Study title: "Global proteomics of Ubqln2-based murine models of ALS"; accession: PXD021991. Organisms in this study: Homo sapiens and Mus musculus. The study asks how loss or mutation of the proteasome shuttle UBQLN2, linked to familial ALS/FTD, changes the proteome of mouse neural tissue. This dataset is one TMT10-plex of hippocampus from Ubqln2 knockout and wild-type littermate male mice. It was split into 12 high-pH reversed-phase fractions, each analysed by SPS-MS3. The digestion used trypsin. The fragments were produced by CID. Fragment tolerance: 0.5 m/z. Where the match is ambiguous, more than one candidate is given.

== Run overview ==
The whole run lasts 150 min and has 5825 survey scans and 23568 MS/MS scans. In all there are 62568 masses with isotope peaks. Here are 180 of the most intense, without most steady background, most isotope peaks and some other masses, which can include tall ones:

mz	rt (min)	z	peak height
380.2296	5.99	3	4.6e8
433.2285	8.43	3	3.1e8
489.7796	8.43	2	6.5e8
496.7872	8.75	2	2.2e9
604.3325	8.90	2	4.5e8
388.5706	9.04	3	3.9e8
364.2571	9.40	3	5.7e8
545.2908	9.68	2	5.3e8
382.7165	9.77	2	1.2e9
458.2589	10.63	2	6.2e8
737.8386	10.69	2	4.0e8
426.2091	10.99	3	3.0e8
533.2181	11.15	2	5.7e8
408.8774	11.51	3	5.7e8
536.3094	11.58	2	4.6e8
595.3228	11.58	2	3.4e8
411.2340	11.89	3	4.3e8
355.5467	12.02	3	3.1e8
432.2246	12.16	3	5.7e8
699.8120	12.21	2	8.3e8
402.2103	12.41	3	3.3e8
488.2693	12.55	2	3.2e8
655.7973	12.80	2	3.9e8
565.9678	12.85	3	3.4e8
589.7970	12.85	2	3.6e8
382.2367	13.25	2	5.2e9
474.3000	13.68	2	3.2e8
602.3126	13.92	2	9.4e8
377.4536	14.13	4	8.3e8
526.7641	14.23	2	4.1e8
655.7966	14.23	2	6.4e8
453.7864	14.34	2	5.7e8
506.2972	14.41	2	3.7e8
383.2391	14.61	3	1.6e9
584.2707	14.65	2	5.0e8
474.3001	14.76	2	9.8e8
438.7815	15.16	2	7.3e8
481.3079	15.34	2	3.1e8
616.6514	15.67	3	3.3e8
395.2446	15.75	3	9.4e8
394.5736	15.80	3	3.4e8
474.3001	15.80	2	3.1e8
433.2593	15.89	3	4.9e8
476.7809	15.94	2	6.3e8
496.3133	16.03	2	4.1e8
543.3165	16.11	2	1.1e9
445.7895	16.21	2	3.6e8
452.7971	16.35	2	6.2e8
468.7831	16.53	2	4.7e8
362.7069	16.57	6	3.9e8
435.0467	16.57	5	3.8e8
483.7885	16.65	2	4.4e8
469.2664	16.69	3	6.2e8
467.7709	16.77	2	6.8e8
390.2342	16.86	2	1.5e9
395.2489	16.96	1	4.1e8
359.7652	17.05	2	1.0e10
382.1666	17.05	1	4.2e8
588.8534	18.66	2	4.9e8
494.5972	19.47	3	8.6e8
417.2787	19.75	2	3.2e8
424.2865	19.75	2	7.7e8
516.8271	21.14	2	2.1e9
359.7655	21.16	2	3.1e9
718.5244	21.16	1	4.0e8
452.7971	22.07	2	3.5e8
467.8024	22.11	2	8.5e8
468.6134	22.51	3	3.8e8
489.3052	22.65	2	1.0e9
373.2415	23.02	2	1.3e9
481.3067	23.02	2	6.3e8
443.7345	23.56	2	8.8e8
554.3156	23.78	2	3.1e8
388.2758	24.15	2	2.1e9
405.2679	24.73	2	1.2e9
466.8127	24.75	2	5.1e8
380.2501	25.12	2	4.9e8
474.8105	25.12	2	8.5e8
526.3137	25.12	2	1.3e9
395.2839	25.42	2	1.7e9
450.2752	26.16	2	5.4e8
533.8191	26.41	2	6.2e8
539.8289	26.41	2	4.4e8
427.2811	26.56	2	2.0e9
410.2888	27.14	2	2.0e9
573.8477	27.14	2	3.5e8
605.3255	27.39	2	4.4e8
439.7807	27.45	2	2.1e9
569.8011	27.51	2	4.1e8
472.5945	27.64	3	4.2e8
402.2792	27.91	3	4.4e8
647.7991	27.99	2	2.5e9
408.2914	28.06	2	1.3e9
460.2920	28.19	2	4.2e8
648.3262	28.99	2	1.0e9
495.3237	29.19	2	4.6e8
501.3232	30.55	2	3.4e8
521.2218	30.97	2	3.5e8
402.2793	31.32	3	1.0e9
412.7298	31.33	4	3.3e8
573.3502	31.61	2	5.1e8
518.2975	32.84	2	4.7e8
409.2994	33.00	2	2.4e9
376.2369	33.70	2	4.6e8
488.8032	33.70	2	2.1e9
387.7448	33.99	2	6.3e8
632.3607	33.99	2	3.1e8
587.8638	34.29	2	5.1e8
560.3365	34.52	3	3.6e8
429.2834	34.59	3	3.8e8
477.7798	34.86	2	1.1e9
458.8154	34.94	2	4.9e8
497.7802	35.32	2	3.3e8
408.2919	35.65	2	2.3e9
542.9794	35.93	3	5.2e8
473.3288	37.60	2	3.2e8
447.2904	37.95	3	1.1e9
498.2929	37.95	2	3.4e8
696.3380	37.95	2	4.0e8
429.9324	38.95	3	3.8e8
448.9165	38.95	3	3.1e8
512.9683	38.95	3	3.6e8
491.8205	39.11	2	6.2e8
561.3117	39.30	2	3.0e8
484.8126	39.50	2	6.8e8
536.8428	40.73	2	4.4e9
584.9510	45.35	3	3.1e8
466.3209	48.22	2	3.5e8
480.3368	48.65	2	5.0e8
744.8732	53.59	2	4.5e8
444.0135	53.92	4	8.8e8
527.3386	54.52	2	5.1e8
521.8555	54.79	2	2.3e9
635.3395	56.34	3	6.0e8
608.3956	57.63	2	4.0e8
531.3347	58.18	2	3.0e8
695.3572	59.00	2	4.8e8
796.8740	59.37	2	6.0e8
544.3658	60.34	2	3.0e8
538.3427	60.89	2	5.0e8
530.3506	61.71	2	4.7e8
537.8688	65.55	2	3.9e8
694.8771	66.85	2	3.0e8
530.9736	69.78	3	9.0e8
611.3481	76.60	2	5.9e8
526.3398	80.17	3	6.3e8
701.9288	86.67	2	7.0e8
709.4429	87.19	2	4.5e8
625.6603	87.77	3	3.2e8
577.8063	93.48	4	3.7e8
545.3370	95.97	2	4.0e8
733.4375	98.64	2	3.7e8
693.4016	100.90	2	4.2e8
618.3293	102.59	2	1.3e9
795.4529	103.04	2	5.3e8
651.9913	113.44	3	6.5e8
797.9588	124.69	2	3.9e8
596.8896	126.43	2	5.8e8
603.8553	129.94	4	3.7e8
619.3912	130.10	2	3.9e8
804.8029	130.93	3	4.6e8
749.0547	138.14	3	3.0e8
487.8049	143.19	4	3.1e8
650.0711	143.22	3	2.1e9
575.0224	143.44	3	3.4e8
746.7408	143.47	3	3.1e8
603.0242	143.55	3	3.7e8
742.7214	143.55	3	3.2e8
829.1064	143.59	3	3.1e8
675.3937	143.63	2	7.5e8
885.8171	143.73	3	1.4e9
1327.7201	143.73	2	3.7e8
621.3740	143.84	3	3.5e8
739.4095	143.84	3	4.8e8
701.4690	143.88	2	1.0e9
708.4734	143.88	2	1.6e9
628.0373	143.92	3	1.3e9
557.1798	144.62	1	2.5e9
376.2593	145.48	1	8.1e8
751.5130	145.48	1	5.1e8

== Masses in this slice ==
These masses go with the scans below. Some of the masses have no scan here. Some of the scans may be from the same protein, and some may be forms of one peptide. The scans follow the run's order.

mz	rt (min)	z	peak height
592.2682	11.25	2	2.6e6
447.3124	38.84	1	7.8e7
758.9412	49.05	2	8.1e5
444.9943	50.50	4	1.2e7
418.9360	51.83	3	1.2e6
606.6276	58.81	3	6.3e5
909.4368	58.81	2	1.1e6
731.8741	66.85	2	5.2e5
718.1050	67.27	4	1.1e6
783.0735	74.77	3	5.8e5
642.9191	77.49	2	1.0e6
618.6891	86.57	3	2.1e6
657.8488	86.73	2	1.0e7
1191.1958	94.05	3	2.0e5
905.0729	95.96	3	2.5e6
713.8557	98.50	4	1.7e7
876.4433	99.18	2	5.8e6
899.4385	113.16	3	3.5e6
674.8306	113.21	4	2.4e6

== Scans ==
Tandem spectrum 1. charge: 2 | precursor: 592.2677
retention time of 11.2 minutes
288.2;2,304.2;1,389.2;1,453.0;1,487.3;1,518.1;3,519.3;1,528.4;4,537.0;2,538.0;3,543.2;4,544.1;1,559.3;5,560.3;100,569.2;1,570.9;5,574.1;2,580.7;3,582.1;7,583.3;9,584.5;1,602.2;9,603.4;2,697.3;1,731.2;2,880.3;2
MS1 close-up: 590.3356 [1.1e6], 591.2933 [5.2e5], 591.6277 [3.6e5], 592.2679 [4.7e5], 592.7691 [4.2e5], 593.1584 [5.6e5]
Proposed sequence: (+229.16)-QEDEM(+15.99)MR [0.45] / (+229.16)-QEDEMM(+15.99)R [0.45]
From: Actin-related protein 2/3 complex subunit 3 (Arpc3, Q9JM76)
Fragment matches (best match): 582.1 -> y4 | 583.3 -> prec-H2O^2 | 602.2 -> b3 | 731.2 -> b4

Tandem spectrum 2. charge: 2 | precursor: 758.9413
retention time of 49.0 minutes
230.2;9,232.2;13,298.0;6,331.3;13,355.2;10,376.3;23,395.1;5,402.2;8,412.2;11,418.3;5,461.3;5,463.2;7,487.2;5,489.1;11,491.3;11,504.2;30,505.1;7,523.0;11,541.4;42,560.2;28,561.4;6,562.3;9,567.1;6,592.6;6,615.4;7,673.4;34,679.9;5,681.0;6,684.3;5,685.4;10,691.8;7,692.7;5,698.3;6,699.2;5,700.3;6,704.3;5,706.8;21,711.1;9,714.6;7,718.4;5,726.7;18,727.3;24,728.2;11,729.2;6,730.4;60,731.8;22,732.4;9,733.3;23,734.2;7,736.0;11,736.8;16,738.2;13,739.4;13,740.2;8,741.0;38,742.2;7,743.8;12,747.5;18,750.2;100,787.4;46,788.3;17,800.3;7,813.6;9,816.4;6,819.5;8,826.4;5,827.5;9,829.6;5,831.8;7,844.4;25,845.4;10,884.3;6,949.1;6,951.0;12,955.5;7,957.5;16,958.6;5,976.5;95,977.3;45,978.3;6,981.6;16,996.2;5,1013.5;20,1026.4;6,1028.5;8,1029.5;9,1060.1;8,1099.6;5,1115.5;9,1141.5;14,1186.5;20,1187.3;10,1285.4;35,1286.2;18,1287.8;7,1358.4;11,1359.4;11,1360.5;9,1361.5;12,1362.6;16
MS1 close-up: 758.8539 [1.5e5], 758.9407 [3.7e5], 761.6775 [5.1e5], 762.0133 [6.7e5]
Proposed sequence: (+229.16)-TSAALNPEQK(+229.16) [0.99]
From: Activating signal cointegrator 1 complex subunit 2 (Ascc2, Q91WR3)
Fragment matches: 331.3 -> b1 | 376.3 -> y1 | 418.3 -> b2 | 461.3 -> a3 | 487.2 -> y2-NH3 | 489.1 -> b3 | 504.2 -> y2 | 505.1 -> y2 M+1 | 541.4 -> y8-H2O^2 | 560.2 -> b4 | 615.4 -> y3-H2O | 673.4 -> b5 | 730.4 -> y4 | 750.2 -> prec-H2O^2 | 787.4 -> b6 | 788.3 -> b6 M+1 | 826.4 -> y5-H2O | 844.4 -> y5 | 845.4 -> y5 M+1 | 884.3 -> b7 | 957.5 -> y6 | 958.6 -> y6 M+1 | 1013.5 -> b8 | 1028.5 -> y7 | 1099.6 -> y8 | 1141.5 -> b9 | 1186.5 -> y9

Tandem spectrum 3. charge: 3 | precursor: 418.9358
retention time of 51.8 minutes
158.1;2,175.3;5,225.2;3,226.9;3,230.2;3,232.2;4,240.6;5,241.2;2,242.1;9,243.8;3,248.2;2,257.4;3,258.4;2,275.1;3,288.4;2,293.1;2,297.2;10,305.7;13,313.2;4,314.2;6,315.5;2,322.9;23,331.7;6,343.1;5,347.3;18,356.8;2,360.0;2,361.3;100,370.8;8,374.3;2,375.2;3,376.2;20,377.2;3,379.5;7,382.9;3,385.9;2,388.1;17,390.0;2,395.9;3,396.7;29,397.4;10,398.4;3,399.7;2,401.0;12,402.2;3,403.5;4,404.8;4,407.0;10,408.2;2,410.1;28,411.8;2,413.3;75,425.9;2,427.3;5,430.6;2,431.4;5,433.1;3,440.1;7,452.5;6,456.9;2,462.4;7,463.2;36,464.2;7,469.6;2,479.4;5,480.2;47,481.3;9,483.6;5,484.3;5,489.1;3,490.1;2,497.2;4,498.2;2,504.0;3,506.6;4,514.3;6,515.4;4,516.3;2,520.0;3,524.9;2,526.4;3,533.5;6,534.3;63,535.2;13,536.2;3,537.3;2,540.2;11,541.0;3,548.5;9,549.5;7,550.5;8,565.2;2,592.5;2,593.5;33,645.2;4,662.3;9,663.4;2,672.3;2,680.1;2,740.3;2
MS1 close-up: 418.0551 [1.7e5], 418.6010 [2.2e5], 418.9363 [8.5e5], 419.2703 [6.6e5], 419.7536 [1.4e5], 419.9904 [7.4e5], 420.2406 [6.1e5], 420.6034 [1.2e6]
Proposed sequence: (+229.16)-LHLQASK(+229.16) [0.99]
From: Trafficking kinesin-binding protein 2 (TRAK2, O60296, Homo sapiens)
Fragment matches: 297.2 -> b3^2 | 322.9 -> y4-H2O^2 | 343.1 -> b1 | 361.3 -> b4^2 | 376.2 -> y1 | 377.2 -> y1 M+1 | 396.7 -> b5^2 | 463.2 -> y2 | 464.2 -> y2 M+1 | 480.2 -> b2 | 481.3 -> b2 M+1 | 534.3 -> y3 | 535.2 -> y3 M+1 | 593.5 -> b3 | 662.3 -> y4 | 663.4 -> y4 M+1

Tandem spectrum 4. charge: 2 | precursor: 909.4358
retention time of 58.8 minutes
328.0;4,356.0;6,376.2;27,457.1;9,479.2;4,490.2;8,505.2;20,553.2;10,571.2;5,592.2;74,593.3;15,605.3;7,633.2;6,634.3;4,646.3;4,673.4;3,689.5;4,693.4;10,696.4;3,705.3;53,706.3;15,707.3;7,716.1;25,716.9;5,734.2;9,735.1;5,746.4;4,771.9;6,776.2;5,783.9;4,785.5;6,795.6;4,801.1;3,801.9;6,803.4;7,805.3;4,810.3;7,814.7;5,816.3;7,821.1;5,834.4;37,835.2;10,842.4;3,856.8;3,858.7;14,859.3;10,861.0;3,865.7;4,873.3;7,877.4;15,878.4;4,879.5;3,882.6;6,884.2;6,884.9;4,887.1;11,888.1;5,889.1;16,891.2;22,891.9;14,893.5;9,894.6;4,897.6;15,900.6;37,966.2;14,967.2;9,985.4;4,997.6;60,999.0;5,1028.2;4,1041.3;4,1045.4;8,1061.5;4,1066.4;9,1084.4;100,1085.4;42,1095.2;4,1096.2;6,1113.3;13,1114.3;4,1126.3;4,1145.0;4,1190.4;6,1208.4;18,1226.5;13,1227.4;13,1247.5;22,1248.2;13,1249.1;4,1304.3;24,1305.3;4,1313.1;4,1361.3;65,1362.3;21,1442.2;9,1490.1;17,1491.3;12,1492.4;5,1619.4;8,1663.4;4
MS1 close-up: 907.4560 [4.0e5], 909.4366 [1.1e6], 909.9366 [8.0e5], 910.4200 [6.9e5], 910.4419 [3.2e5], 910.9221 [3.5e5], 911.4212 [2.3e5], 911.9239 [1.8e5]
Proposed sequence: TPEEGGYSYEISEK(+229.16) [0.99]
From: Microtubule-associated protein 1B (Map1b, P14873)
Fragment matches: 328.0 -> b3 | 376.2 -> y1 | 457.1 -> b4 | 505.2 -> y2 | 553.2 -> b6-H2O | 571.2 -> b6 | 592.2 -> y3 | 593.3 -> y3 M+1 | 705.3 -> y4 | 706.3 -> y4 M+1 | 716.1 -> b7-H2O | 716.9 -> b7-H2O M+1 | 734.2 -> b7 | 735.1 -> b7 M+1 | 810.3 -> y12^2 | 816.3 -> y5-H2O | 821.1 -> b8 | 834.4 -> y5 | 859.3 -> y13^2 | 900.6 -> prec-H2O^2 | 966.2 -> b9-H2O | 967.2 -> b9-H2O M+1 | 997.6 -> y6 | 1084.4 -> y7 | 1085.4 -> y7 M+1 | 1113.3 -> b10 | 1114.3 -> b10 M+1 | 1208.4 -> b11-H2O | 1226.5 -> b11 | 1247.5 -> y8

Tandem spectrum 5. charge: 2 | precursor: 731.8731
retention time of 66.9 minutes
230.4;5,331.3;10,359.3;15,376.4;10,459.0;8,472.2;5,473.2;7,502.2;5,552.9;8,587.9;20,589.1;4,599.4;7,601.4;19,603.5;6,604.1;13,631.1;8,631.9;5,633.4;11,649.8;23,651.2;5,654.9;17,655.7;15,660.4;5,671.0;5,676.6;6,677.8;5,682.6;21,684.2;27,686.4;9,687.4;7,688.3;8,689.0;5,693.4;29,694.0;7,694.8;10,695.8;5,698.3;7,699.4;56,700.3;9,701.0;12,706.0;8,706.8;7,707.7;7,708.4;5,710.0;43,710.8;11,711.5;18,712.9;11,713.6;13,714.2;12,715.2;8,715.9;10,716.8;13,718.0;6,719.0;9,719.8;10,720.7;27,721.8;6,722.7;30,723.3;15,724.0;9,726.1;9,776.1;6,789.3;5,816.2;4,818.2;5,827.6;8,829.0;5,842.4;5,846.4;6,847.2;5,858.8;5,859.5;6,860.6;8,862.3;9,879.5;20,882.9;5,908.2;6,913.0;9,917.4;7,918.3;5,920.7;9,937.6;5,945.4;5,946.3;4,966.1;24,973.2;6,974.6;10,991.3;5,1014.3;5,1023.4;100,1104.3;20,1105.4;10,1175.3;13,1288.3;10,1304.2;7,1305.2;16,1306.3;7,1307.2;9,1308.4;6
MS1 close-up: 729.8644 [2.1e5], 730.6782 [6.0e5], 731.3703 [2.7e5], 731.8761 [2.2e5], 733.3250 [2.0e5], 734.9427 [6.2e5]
Proposed sequence: (+229.16)-ELEEENMALR [0.99]
From: Trafficking kinesin-binding protein 2 (TRAK2, O60296, Homo sapiens)
Fragment matches: 359.3 -> y3 or b1 | 552.9 -> y9^2 | 601.4 -> b3 | 604.1 -> y5 | 722.7 -> prec-H2O^2 | 859.5 -> b5 | 862.3 -> y7 | 991.3 -> y8 | 1104.3 -> y9 or b7 | 1175.3 -> b8 | 1288.3 -> b9

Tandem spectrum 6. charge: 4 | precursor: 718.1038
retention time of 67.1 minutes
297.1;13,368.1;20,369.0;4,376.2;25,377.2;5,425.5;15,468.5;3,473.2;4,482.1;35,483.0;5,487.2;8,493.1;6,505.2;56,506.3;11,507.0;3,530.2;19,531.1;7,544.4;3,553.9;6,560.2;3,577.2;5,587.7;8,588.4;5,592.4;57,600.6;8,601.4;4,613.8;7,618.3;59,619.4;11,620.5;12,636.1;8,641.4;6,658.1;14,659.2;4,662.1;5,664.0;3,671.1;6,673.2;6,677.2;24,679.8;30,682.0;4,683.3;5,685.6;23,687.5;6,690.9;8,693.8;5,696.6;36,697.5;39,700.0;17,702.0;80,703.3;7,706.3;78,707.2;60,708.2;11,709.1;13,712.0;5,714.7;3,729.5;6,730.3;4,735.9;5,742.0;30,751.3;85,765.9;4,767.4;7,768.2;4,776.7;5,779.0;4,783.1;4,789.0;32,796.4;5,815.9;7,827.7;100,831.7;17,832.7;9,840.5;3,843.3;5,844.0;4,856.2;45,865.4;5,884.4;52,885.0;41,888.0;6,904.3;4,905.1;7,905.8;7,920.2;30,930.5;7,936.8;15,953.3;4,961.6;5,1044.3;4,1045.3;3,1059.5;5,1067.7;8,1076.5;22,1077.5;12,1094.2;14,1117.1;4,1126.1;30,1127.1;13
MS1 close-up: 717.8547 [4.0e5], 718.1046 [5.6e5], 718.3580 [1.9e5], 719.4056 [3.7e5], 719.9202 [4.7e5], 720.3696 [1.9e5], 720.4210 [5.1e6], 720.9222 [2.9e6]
Proposed sequence: (+229.16)-RESVVSGDDRAEEDM(+15.99)DDVLEK(+229.16) at M+1 [0.90]
From: Microtubule-associated protein 1B (Map1b, P14873)
Fragment matches: 376.2 -> y1 | 377.2 -> y1 M+1 | 505.2 -> y2 | 506.3 -> y2 M+1 | 530.2 -> b8^2 | 592.4 -> b14^3 | 618.3 -> y3 | 619.4 -> y3 M+1 | 679.8 -> b16^3 | 751.3 -> b18^3 | 789.0 -> b19^3 | 831.7 -> b20^3 | 1059.5 -> b8 | 1076.5 -> b17^2 or y7-H2O | 1126.1 -> b18^2

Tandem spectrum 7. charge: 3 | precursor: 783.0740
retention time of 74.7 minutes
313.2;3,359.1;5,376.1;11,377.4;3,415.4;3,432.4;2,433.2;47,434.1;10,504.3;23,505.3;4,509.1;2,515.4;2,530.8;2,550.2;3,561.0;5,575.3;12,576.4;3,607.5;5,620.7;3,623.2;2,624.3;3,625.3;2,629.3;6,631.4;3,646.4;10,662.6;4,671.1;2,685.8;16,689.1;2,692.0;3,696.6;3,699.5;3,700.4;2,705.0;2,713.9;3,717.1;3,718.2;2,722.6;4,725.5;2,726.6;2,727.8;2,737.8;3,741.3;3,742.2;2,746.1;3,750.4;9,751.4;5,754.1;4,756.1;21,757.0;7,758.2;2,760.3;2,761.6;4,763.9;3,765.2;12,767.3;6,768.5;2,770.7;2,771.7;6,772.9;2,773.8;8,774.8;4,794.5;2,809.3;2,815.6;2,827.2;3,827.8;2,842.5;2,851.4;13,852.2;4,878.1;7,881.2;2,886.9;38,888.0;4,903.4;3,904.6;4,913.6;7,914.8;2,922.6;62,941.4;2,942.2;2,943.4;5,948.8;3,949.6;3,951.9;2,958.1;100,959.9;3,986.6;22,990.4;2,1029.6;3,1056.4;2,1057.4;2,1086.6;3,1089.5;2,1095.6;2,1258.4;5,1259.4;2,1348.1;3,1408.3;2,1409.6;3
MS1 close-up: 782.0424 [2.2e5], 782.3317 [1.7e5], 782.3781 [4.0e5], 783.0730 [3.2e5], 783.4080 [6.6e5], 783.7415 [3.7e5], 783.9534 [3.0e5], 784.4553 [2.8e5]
Proposed sequence: (+229.16)-EPELETTGTAGEGEAAAAGK(+229.16) [0.99]
From: ATP-dependent RNA helicase DDX51 (Ddx51, Q6P9R1)
Fragment matches: 376.1 -> y1 | 433.2 -> y2 | 434.1 -> y2 M+1 | 504.3 -> y3 | 505.3 -> y3 M+1 | 575.3 -> y4 | 576.4 -> y4 M+1 | 629.3 -> y5-NH3 | 646.4 -> y5 | 809.3 -> b5-H2O | 851.4 -> b15^2 | 886.9 -> b16^2 | 903.4 -> y8 | 922.6 -> b17^2 | 958.1 -> b18^2 | 986.6 -> b19^2 | 1029.6 -> b7 | 1086.6 -> b8 | 1089.5 -> y10

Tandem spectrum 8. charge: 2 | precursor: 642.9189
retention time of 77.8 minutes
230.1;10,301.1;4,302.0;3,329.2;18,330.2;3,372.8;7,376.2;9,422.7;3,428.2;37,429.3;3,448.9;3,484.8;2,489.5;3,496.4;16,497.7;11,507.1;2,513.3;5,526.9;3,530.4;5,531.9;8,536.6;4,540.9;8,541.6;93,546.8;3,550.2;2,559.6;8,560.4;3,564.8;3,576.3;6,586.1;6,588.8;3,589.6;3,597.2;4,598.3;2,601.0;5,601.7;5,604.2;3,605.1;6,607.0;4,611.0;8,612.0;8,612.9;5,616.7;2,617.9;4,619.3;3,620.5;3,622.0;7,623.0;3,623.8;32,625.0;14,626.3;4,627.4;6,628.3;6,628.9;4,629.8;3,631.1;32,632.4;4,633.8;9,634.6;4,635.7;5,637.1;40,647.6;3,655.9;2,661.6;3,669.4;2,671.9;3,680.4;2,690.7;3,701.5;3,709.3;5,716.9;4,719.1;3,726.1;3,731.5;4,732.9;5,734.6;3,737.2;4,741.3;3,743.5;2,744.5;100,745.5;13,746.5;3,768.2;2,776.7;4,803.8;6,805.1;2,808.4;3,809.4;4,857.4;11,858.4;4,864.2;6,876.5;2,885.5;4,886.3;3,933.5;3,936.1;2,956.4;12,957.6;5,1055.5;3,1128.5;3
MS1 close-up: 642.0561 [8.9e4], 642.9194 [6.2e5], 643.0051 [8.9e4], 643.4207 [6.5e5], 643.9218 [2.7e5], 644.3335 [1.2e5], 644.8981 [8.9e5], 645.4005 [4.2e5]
Proposed sequence: (+229.16)-VVIPPSSK(+229.16) [0.70]
Fragment matches: 301.1 -> a1 | 329.2 -> b1 | 376.2 -> y1 | 428.2 -> b2 | 513.3 -> a3 | 550.2 -> y3 | 633.8 -> prec-H2O^2 | 744.5 -> y5 | 745.5 -> y5 M+1 | 857.4 -> y6 | 858.4 -> y6 M+1 | 956.4 -> y7 | 957.6 -> y7 M+1

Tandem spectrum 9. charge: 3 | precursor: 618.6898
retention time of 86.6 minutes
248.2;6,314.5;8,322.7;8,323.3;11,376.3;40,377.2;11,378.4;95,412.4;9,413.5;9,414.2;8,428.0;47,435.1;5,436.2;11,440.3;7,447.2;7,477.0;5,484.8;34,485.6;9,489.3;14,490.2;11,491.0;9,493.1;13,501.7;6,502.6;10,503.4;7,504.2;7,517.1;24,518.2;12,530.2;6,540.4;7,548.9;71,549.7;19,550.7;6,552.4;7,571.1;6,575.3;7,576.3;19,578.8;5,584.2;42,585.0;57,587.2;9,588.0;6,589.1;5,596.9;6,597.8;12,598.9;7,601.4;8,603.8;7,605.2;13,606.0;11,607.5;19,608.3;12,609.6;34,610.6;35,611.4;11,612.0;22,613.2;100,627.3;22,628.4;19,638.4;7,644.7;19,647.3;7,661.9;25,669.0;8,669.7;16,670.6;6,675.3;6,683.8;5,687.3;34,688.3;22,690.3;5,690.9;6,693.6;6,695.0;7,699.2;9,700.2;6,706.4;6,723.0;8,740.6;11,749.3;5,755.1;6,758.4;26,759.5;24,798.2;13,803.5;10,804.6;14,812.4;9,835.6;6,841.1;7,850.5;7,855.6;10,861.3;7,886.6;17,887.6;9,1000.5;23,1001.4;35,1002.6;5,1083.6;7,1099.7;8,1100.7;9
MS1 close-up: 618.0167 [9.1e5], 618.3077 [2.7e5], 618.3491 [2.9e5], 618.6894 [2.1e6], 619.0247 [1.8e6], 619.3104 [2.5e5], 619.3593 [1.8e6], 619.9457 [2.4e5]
Proposed sequence: (+229.16)-FIHQVNQAAVTIQR [0.99]
From: Centrosomal protein of 131 kDa (Cep131, Q62036)
Fragment matches: 378.4 -> b4^2 | 428.0 -> b5^2 | 484.8 -> b6^2 | 517.1 -> y4 | 548.9 -> b7^2 | 584.2 -> b8^2 | 627.3 -> b3 | 687.3 -> y6 | 758.4 -> y7 | 1000.5 -> y9

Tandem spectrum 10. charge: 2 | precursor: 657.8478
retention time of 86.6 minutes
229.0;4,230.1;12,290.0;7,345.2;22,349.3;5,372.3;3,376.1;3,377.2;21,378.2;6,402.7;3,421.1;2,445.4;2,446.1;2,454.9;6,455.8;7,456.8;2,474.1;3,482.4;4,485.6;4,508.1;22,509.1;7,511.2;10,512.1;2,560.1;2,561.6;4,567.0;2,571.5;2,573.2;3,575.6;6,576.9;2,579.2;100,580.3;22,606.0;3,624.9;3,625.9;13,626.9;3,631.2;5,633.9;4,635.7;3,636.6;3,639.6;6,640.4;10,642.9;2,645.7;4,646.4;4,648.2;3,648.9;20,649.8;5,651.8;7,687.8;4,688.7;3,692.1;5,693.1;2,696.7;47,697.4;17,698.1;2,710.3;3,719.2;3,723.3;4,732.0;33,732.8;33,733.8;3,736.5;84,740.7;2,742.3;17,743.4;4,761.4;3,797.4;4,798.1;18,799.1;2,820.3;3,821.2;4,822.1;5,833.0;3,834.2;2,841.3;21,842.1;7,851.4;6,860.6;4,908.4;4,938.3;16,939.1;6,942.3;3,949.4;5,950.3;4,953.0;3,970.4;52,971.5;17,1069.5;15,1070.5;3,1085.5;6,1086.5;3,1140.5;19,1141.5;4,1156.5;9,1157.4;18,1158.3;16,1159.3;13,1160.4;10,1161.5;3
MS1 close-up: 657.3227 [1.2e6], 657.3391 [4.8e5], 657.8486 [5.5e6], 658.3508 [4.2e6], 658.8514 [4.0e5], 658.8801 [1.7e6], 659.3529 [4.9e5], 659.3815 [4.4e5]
Proposed sequence: (+229.16)-FSDYVEVAR [0.99]
From: Phosphatase and actin regulator 3 (Phactr3, Q8BYK5)
Fragment matches: 345.2 -> y3 | 377.2 -> b1 | 378.2 -> b1 M+1 | 446.1 -> b2-H2O | 474.1 -> y4 | 573.2 -> y5 | 579.2 -> b3 | 580.3 -> b3 M+1 | 648.9 -> prec-H2O^2 | 736.5 -> y6 | 742.3 -> b4 | 743.4 -> b4 M+1 | 841.3 -> b5 | 851.4 -> y7 | 938.3 -> y8 | 939.1 -> y8 M+1 | 970.4 -> b6 | 971.5 -> b6 M+1 | 1069.5 -> b7 | 1070.5 -> b7 M+1 | 1140.5 -> b8 | 1141.5 -> b8 M+1

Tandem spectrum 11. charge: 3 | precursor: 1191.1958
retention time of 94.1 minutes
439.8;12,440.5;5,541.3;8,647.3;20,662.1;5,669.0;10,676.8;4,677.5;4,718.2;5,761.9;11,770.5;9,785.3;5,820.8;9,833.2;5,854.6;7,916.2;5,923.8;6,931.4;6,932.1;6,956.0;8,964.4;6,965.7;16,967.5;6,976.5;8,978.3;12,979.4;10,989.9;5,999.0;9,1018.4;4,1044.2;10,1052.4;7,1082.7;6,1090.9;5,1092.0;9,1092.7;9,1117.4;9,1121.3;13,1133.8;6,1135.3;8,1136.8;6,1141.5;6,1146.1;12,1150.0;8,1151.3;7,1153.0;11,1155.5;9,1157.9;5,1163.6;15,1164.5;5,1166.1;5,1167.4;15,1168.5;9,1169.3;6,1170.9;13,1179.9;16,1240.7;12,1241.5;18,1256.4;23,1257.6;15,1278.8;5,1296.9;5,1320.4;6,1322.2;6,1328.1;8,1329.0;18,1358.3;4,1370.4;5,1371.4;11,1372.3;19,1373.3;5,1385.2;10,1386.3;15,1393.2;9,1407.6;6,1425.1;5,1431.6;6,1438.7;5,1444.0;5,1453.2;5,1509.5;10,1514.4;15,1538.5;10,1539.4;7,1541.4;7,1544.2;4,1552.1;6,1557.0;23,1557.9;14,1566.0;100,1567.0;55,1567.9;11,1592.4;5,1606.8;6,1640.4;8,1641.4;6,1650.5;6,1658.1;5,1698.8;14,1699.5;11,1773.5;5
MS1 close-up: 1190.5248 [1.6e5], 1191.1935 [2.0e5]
Proposed sequence: (+229.16)-SQSDPSFLSDSSATSTDAGENPDEMDQTPPAR at M+2 [0.75] / (+229.16)-SQSDPSFLSDSSATSTDAGEN(+0.98)PDEMDQTPPAR at M+1 [0.05]
From: Phosphatase and actin regulator 3 (Phactr3, Q8BYK5)
Fragment matches (best match): 541.3 -> y5 | 647.3 -> b4 or b10^2 | 669.0 -> y6 | 965.7 -> y18^2 | 978.3 -> b7 | 1044.2 -> y9 | 1256.4 -> y11 | 1328.1 -> b24^2 | 1370.4 -> y12 | 1538.5 -> b13 or y14-H2O | 1566.0 -> b28^2

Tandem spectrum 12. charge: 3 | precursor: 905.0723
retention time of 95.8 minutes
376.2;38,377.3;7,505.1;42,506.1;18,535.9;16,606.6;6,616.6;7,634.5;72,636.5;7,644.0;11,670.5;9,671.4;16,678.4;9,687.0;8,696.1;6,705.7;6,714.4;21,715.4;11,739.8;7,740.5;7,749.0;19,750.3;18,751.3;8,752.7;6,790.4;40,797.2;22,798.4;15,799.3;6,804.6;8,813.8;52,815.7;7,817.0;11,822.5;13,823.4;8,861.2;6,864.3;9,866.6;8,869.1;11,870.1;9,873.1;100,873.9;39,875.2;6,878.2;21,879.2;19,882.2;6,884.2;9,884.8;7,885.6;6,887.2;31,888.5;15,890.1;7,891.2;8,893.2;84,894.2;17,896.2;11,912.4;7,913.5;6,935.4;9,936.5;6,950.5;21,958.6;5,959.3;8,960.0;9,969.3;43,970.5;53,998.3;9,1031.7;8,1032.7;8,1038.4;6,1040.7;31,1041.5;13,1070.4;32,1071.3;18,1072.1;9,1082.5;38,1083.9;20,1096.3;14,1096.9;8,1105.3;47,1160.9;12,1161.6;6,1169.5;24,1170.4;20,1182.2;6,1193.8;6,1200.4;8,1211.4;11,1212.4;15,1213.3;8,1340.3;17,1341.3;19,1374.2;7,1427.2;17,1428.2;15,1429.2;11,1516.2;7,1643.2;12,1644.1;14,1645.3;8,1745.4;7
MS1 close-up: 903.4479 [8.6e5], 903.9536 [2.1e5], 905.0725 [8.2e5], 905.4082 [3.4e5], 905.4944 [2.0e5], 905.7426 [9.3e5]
Proposed sequence: (+229.16)-FEDEGAGFEESSETGDYEEK(+229.16) [0.99]
From: Microtubule-associated protein 1B (Map1b, P14873)
Fragment matches: 376.2 -> y1 | 505.1 -> y2 | 535.9 -> y7^2 | 634.5 -> y3 | 644.0 -> y9^2 | 678.4 -> y10-H2O^2 | 714.4 -> b11^2 | 749.0 -> b12-H2O^2 | 750.3 -> b4 | 751.3 -> b4 M+1 | 797.2 -> y4 | 822.5 -> b13^2 | 873.1 -> b14^2 | 878.2 -> b6 | 890.1 -> y13^2 | 912.4 -> y5 | 935.4 -> b7 | 936.5 -> b7 M+1 | 959.3 -> b16^2 | 969.3 -> y6 | 1040.7 -> b17^2 | 1070.4 -> y7 | 1071.3 -> y7 M+1 | 1082.5 -> b8 | 1105.3 -> b18^2 | 1169.5 -> b19^2 or y19^2 | 1211.4 -> b9 | 1340.3 -> b10

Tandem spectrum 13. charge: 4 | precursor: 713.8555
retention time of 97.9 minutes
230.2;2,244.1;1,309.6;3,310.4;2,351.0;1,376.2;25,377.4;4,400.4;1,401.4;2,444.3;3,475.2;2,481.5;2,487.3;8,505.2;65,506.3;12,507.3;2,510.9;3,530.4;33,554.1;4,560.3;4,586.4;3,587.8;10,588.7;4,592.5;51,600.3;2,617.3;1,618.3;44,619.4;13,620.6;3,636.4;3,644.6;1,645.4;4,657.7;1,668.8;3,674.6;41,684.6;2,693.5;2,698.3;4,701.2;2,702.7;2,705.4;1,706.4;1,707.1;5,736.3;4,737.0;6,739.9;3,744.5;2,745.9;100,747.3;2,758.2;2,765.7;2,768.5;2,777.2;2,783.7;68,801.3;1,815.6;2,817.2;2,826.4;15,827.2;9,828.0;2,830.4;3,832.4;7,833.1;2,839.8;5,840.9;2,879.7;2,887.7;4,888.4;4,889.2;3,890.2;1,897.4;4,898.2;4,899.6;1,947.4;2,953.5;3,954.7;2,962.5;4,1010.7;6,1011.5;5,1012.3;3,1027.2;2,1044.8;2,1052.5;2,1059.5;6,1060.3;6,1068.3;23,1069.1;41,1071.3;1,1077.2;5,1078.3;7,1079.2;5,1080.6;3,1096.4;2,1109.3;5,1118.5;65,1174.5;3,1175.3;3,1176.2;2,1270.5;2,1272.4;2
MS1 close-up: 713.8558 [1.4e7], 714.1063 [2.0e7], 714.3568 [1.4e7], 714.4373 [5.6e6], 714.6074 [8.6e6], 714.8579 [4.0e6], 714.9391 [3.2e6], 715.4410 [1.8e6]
Proposed sequence: (+229.16)-RESVVSGDDRAEEDMDDVLEK(+229.16) [0.99]
From: Microtubule-associated protein 1B (Map1b, P14873)
Fragment matches: 376.2 -> y1 | 377.4 -> y1 M+1 | 505.2 -> y2 | 506.3 -> y2 M+1 | 530.4 -> b8^2 | 587.8 -> b9^2 | 592.5 -> b14^3 | 600.3 -> y3-H2O | 618.3 -> y3 | 619.4 -> y3 M+1 | 674.6 -> b16^3 | 745.9 -> b18^3 | 783.7 -> b19^3 | 826.4 -> b20^3 | 830.4 -> b13^2 | 832.4 -> y5 | 839.8 -> y12^2 | 897.4 -> y13^2 | 953.5 -> b15^2 | 1059.5 -> b8 | 1068.3 -> b17^2

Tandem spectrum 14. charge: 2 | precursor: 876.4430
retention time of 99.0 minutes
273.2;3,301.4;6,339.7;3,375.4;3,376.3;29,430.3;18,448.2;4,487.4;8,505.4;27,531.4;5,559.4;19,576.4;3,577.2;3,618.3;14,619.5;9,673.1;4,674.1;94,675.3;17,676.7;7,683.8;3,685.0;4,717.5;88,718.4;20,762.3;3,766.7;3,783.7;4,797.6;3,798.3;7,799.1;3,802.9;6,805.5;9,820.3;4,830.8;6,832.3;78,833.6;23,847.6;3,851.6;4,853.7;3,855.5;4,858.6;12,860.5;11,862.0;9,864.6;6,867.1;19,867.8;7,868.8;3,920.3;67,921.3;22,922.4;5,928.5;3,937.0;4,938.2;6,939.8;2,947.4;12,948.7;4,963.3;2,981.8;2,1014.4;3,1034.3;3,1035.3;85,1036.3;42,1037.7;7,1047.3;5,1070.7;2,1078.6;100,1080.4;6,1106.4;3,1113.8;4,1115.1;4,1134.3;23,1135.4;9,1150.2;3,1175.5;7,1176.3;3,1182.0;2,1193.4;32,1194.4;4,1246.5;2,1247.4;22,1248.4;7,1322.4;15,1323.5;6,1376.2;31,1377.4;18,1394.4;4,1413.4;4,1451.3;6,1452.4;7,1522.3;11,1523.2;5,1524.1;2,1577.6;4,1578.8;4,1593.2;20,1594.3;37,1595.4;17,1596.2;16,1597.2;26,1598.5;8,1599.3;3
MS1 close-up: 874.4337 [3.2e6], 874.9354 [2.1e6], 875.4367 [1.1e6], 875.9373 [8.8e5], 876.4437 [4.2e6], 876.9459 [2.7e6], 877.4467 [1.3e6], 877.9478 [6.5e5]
Against scan 13, the neutral mass is about 1100.52 Da lighter. The peaks in common include scan 13's y1, y2, y3 and y5.
Proposed sequence: (+229.16)-AEEDMDDVLEK(+229.16) [0.99]
From: Microtubule-associated protein 1B (Map1b, P14873)
Fragment matches: 273.2 -> a1 | 376.3 -> y1 | 430.3 -> b2 | 505.4 -> y2 | 559.4 -> b3 | 618.3 -> y3 | 674.1 -> b4 | 717.5 -> y4 | 718.4 -> y4 M+1 | 805.5 -> b5 | 832.3 -> y5 | 867.1 -> prec-H2O^2 | 920.3 -> b6 | 921.3 -> b6 M+1 | 947.4 -> y6 | 1035.3 -> b7 | 1036.3 -> b7 M+1 | 1078.6 -> y7 | 1106.4 -> a8 | 1134.3 -> b8 | 1135.4 -> b8 M+1 | 1175.5 -> y8-H2O | 1193.4 -> y8 | 1194.4 -> y8 M+1 | 1247.4 -> b9 | 1248.4 -> b9 M+1 | 1322.4 -> y9 | 1323.5 -> y9 M+1 | 1376.2 -> b10 | 1377.4 -> b10 M+1

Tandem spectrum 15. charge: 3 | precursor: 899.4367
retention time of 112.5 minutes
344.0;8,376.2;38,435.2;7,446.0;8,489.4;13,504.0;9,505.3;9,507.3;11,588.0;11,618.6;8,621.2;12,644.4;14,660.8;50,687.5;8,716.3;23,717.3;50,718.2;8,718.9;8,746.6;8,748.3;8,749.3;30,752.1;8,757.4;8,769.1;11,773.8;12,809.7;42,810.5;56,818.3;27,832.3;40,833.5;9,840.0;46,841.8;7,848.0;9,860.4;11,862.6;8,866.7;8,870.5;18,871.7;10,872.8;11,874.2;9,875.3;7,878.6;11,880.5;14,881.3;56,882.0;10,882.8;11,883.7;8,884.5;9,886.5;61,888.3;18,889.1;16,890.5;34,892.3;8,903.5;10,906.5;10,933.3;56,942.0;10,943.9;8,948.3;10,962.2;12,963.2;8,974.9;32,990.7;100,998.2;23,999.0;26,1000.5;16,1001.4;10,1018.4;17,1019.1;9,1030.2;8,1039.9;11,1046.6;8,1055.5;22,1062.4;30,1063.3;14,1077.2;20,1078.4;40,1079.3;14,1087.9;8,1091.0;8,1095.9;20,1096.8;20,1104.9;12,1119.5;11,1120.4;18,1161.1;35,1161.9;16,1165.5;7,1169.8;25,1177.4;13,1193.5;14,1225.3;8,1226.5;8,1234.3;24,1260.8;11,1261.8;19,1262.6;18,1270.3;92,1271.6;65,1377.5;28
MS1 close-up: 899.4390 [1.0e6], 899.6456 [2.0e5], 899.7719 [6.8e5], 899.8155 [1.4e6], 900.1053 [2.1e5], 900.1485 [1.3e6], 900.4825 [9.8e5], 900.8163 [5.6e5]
Compared with scan 13, this peptide measures about 156.10 Da lighter. Recurring here: scan 13's y1, y2, y5 and y12^2. Shifted by that mass, divided by the ion's charge: scan 13's b8 to 903.5 (b7 here), b13^2 to 752.1 (b12^2 here), b17^2 to 990.7 (b16^2 here).
Proposed sequence: (+229.16)-ESVVSGDDRAEEDMDDVLEK(+229.16) [0.99]
From: Microtubule-associated protein 1B (Map1b, P14873)
Fragment matches: 376.2 -> y1 | 446.0 -> b2 | 505.3 -> y2 | 644.4 -> b4 | 717.3 -> y4 | 718.2 -> y4 M+1 | 752.1 -> b12^2 | 809.7 -> b13^2 | 832.3 -> y5 | 833.5 -> y5 M+1 | 840.0 -> y12^2 | 903.5 -> b7 | 933.3 -> b15^2 | 990.7 -> b16^2 | 1018.4 -> b8 | 1039.9 -> b17^2 | 1078.4 -> y7 | 1079.3 -> y7 M+1 | 1096.8 -> b18^2 | 1161.1 -> b19^2 | 1169.8 -> y19^2 | 1193.5 -> y8

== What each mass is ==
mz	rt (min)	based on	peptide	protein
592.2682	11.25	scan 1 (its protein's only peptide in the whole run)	(+229.16)-QEDEM(+15.99)MR (site uncertain)	Arpc3 (rests on one peptide)
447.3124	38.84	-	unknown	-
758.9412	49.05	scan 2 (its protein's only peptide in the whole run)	(+229.16)-TSAALNPEQK(+229.16)	Ascc2 (rests on one peptide)
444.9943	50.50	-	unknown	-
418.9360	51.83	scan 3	(+229.16)-LHLQASK(+229.16)	TRAK2
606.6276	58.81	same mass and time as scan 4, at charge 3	TPEEGGYSYEISEK(+229.16)	Map1b
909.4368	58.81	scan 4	TPEEGGYSYEISEK(+229.16)	Map1b
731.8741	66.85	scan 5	(+229.16)-ELEEENMALR	TRAK2
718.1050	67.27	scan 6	(+229.16)-RESVVSGDDRAEEDM(+15.99)DDVLEK(+229.16) at M+1	Map1b
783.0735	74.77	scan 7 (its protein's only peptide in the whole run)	(+229.16)-EPELETTGTAGEGEAAAAGK(+229.16)	Ddx51 (rests on one peptide)
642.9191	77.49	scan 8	(+229.16)-VVIPPSSK(+229.16) (uncertain)	-
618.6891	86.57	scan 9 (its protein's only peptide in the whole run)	(+229.16)-FIHQVNQAAVTIQR	Cep131 (rests on one peptide)
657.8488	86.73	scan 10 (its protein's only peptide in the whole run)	(+229.16)-FSDYVEVAR	Phactr3 (rests on one peptide)
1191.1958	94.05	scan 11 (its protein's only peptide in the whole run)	(+229.16)-SQSDPSFLSDSSATSTDAGENPDEMDQTPPAR at M+2 (uncertain)	Phactr3 (rests on one peptide)
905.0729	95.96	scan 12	(+229.16)-FEDEGAGFEESSETGDYEEK(+229.16)	Map1b
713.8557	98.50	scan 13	(+229.16)-RESVVSGDDRAEEDMDDVLEK(+229.16)	Map1b
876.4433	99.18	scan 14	(+229.16)-AEEDMDDVLEK(+229.16)	Map1b
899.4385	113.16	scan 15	(+229.16)-ESVVSGDDRAEEDMDDVLEK(+229.16)	Map1b
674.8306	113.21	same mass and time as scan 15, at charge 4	(+229.16)-ESVVSGDDRAEEDMDDVLEK(+229.16)	Map1b

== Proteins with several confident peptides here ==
- Scans 3 and 5: 2 peptides of Trafficking kinesin-binding protein 2 (TRAK2, O60296, Homo sapiens). These scans cover residues 219-228 and 310-316 of its 914 residues.
- Scans 4, 6, 12, 13, 14 and 15: 5 peptides of Microtubule-associated protein 1B (Map1b, P14873). These scans cover residues 923-942, 987-1007 and 1945-1958 of its 2464 residues.
- Scans 10 and 11: 2 peptides of Phosphatase and actin regulator 3 (Phactr3, Q8BYK5). These scans cover residues 17-48 and 500-508 of its 558 residues.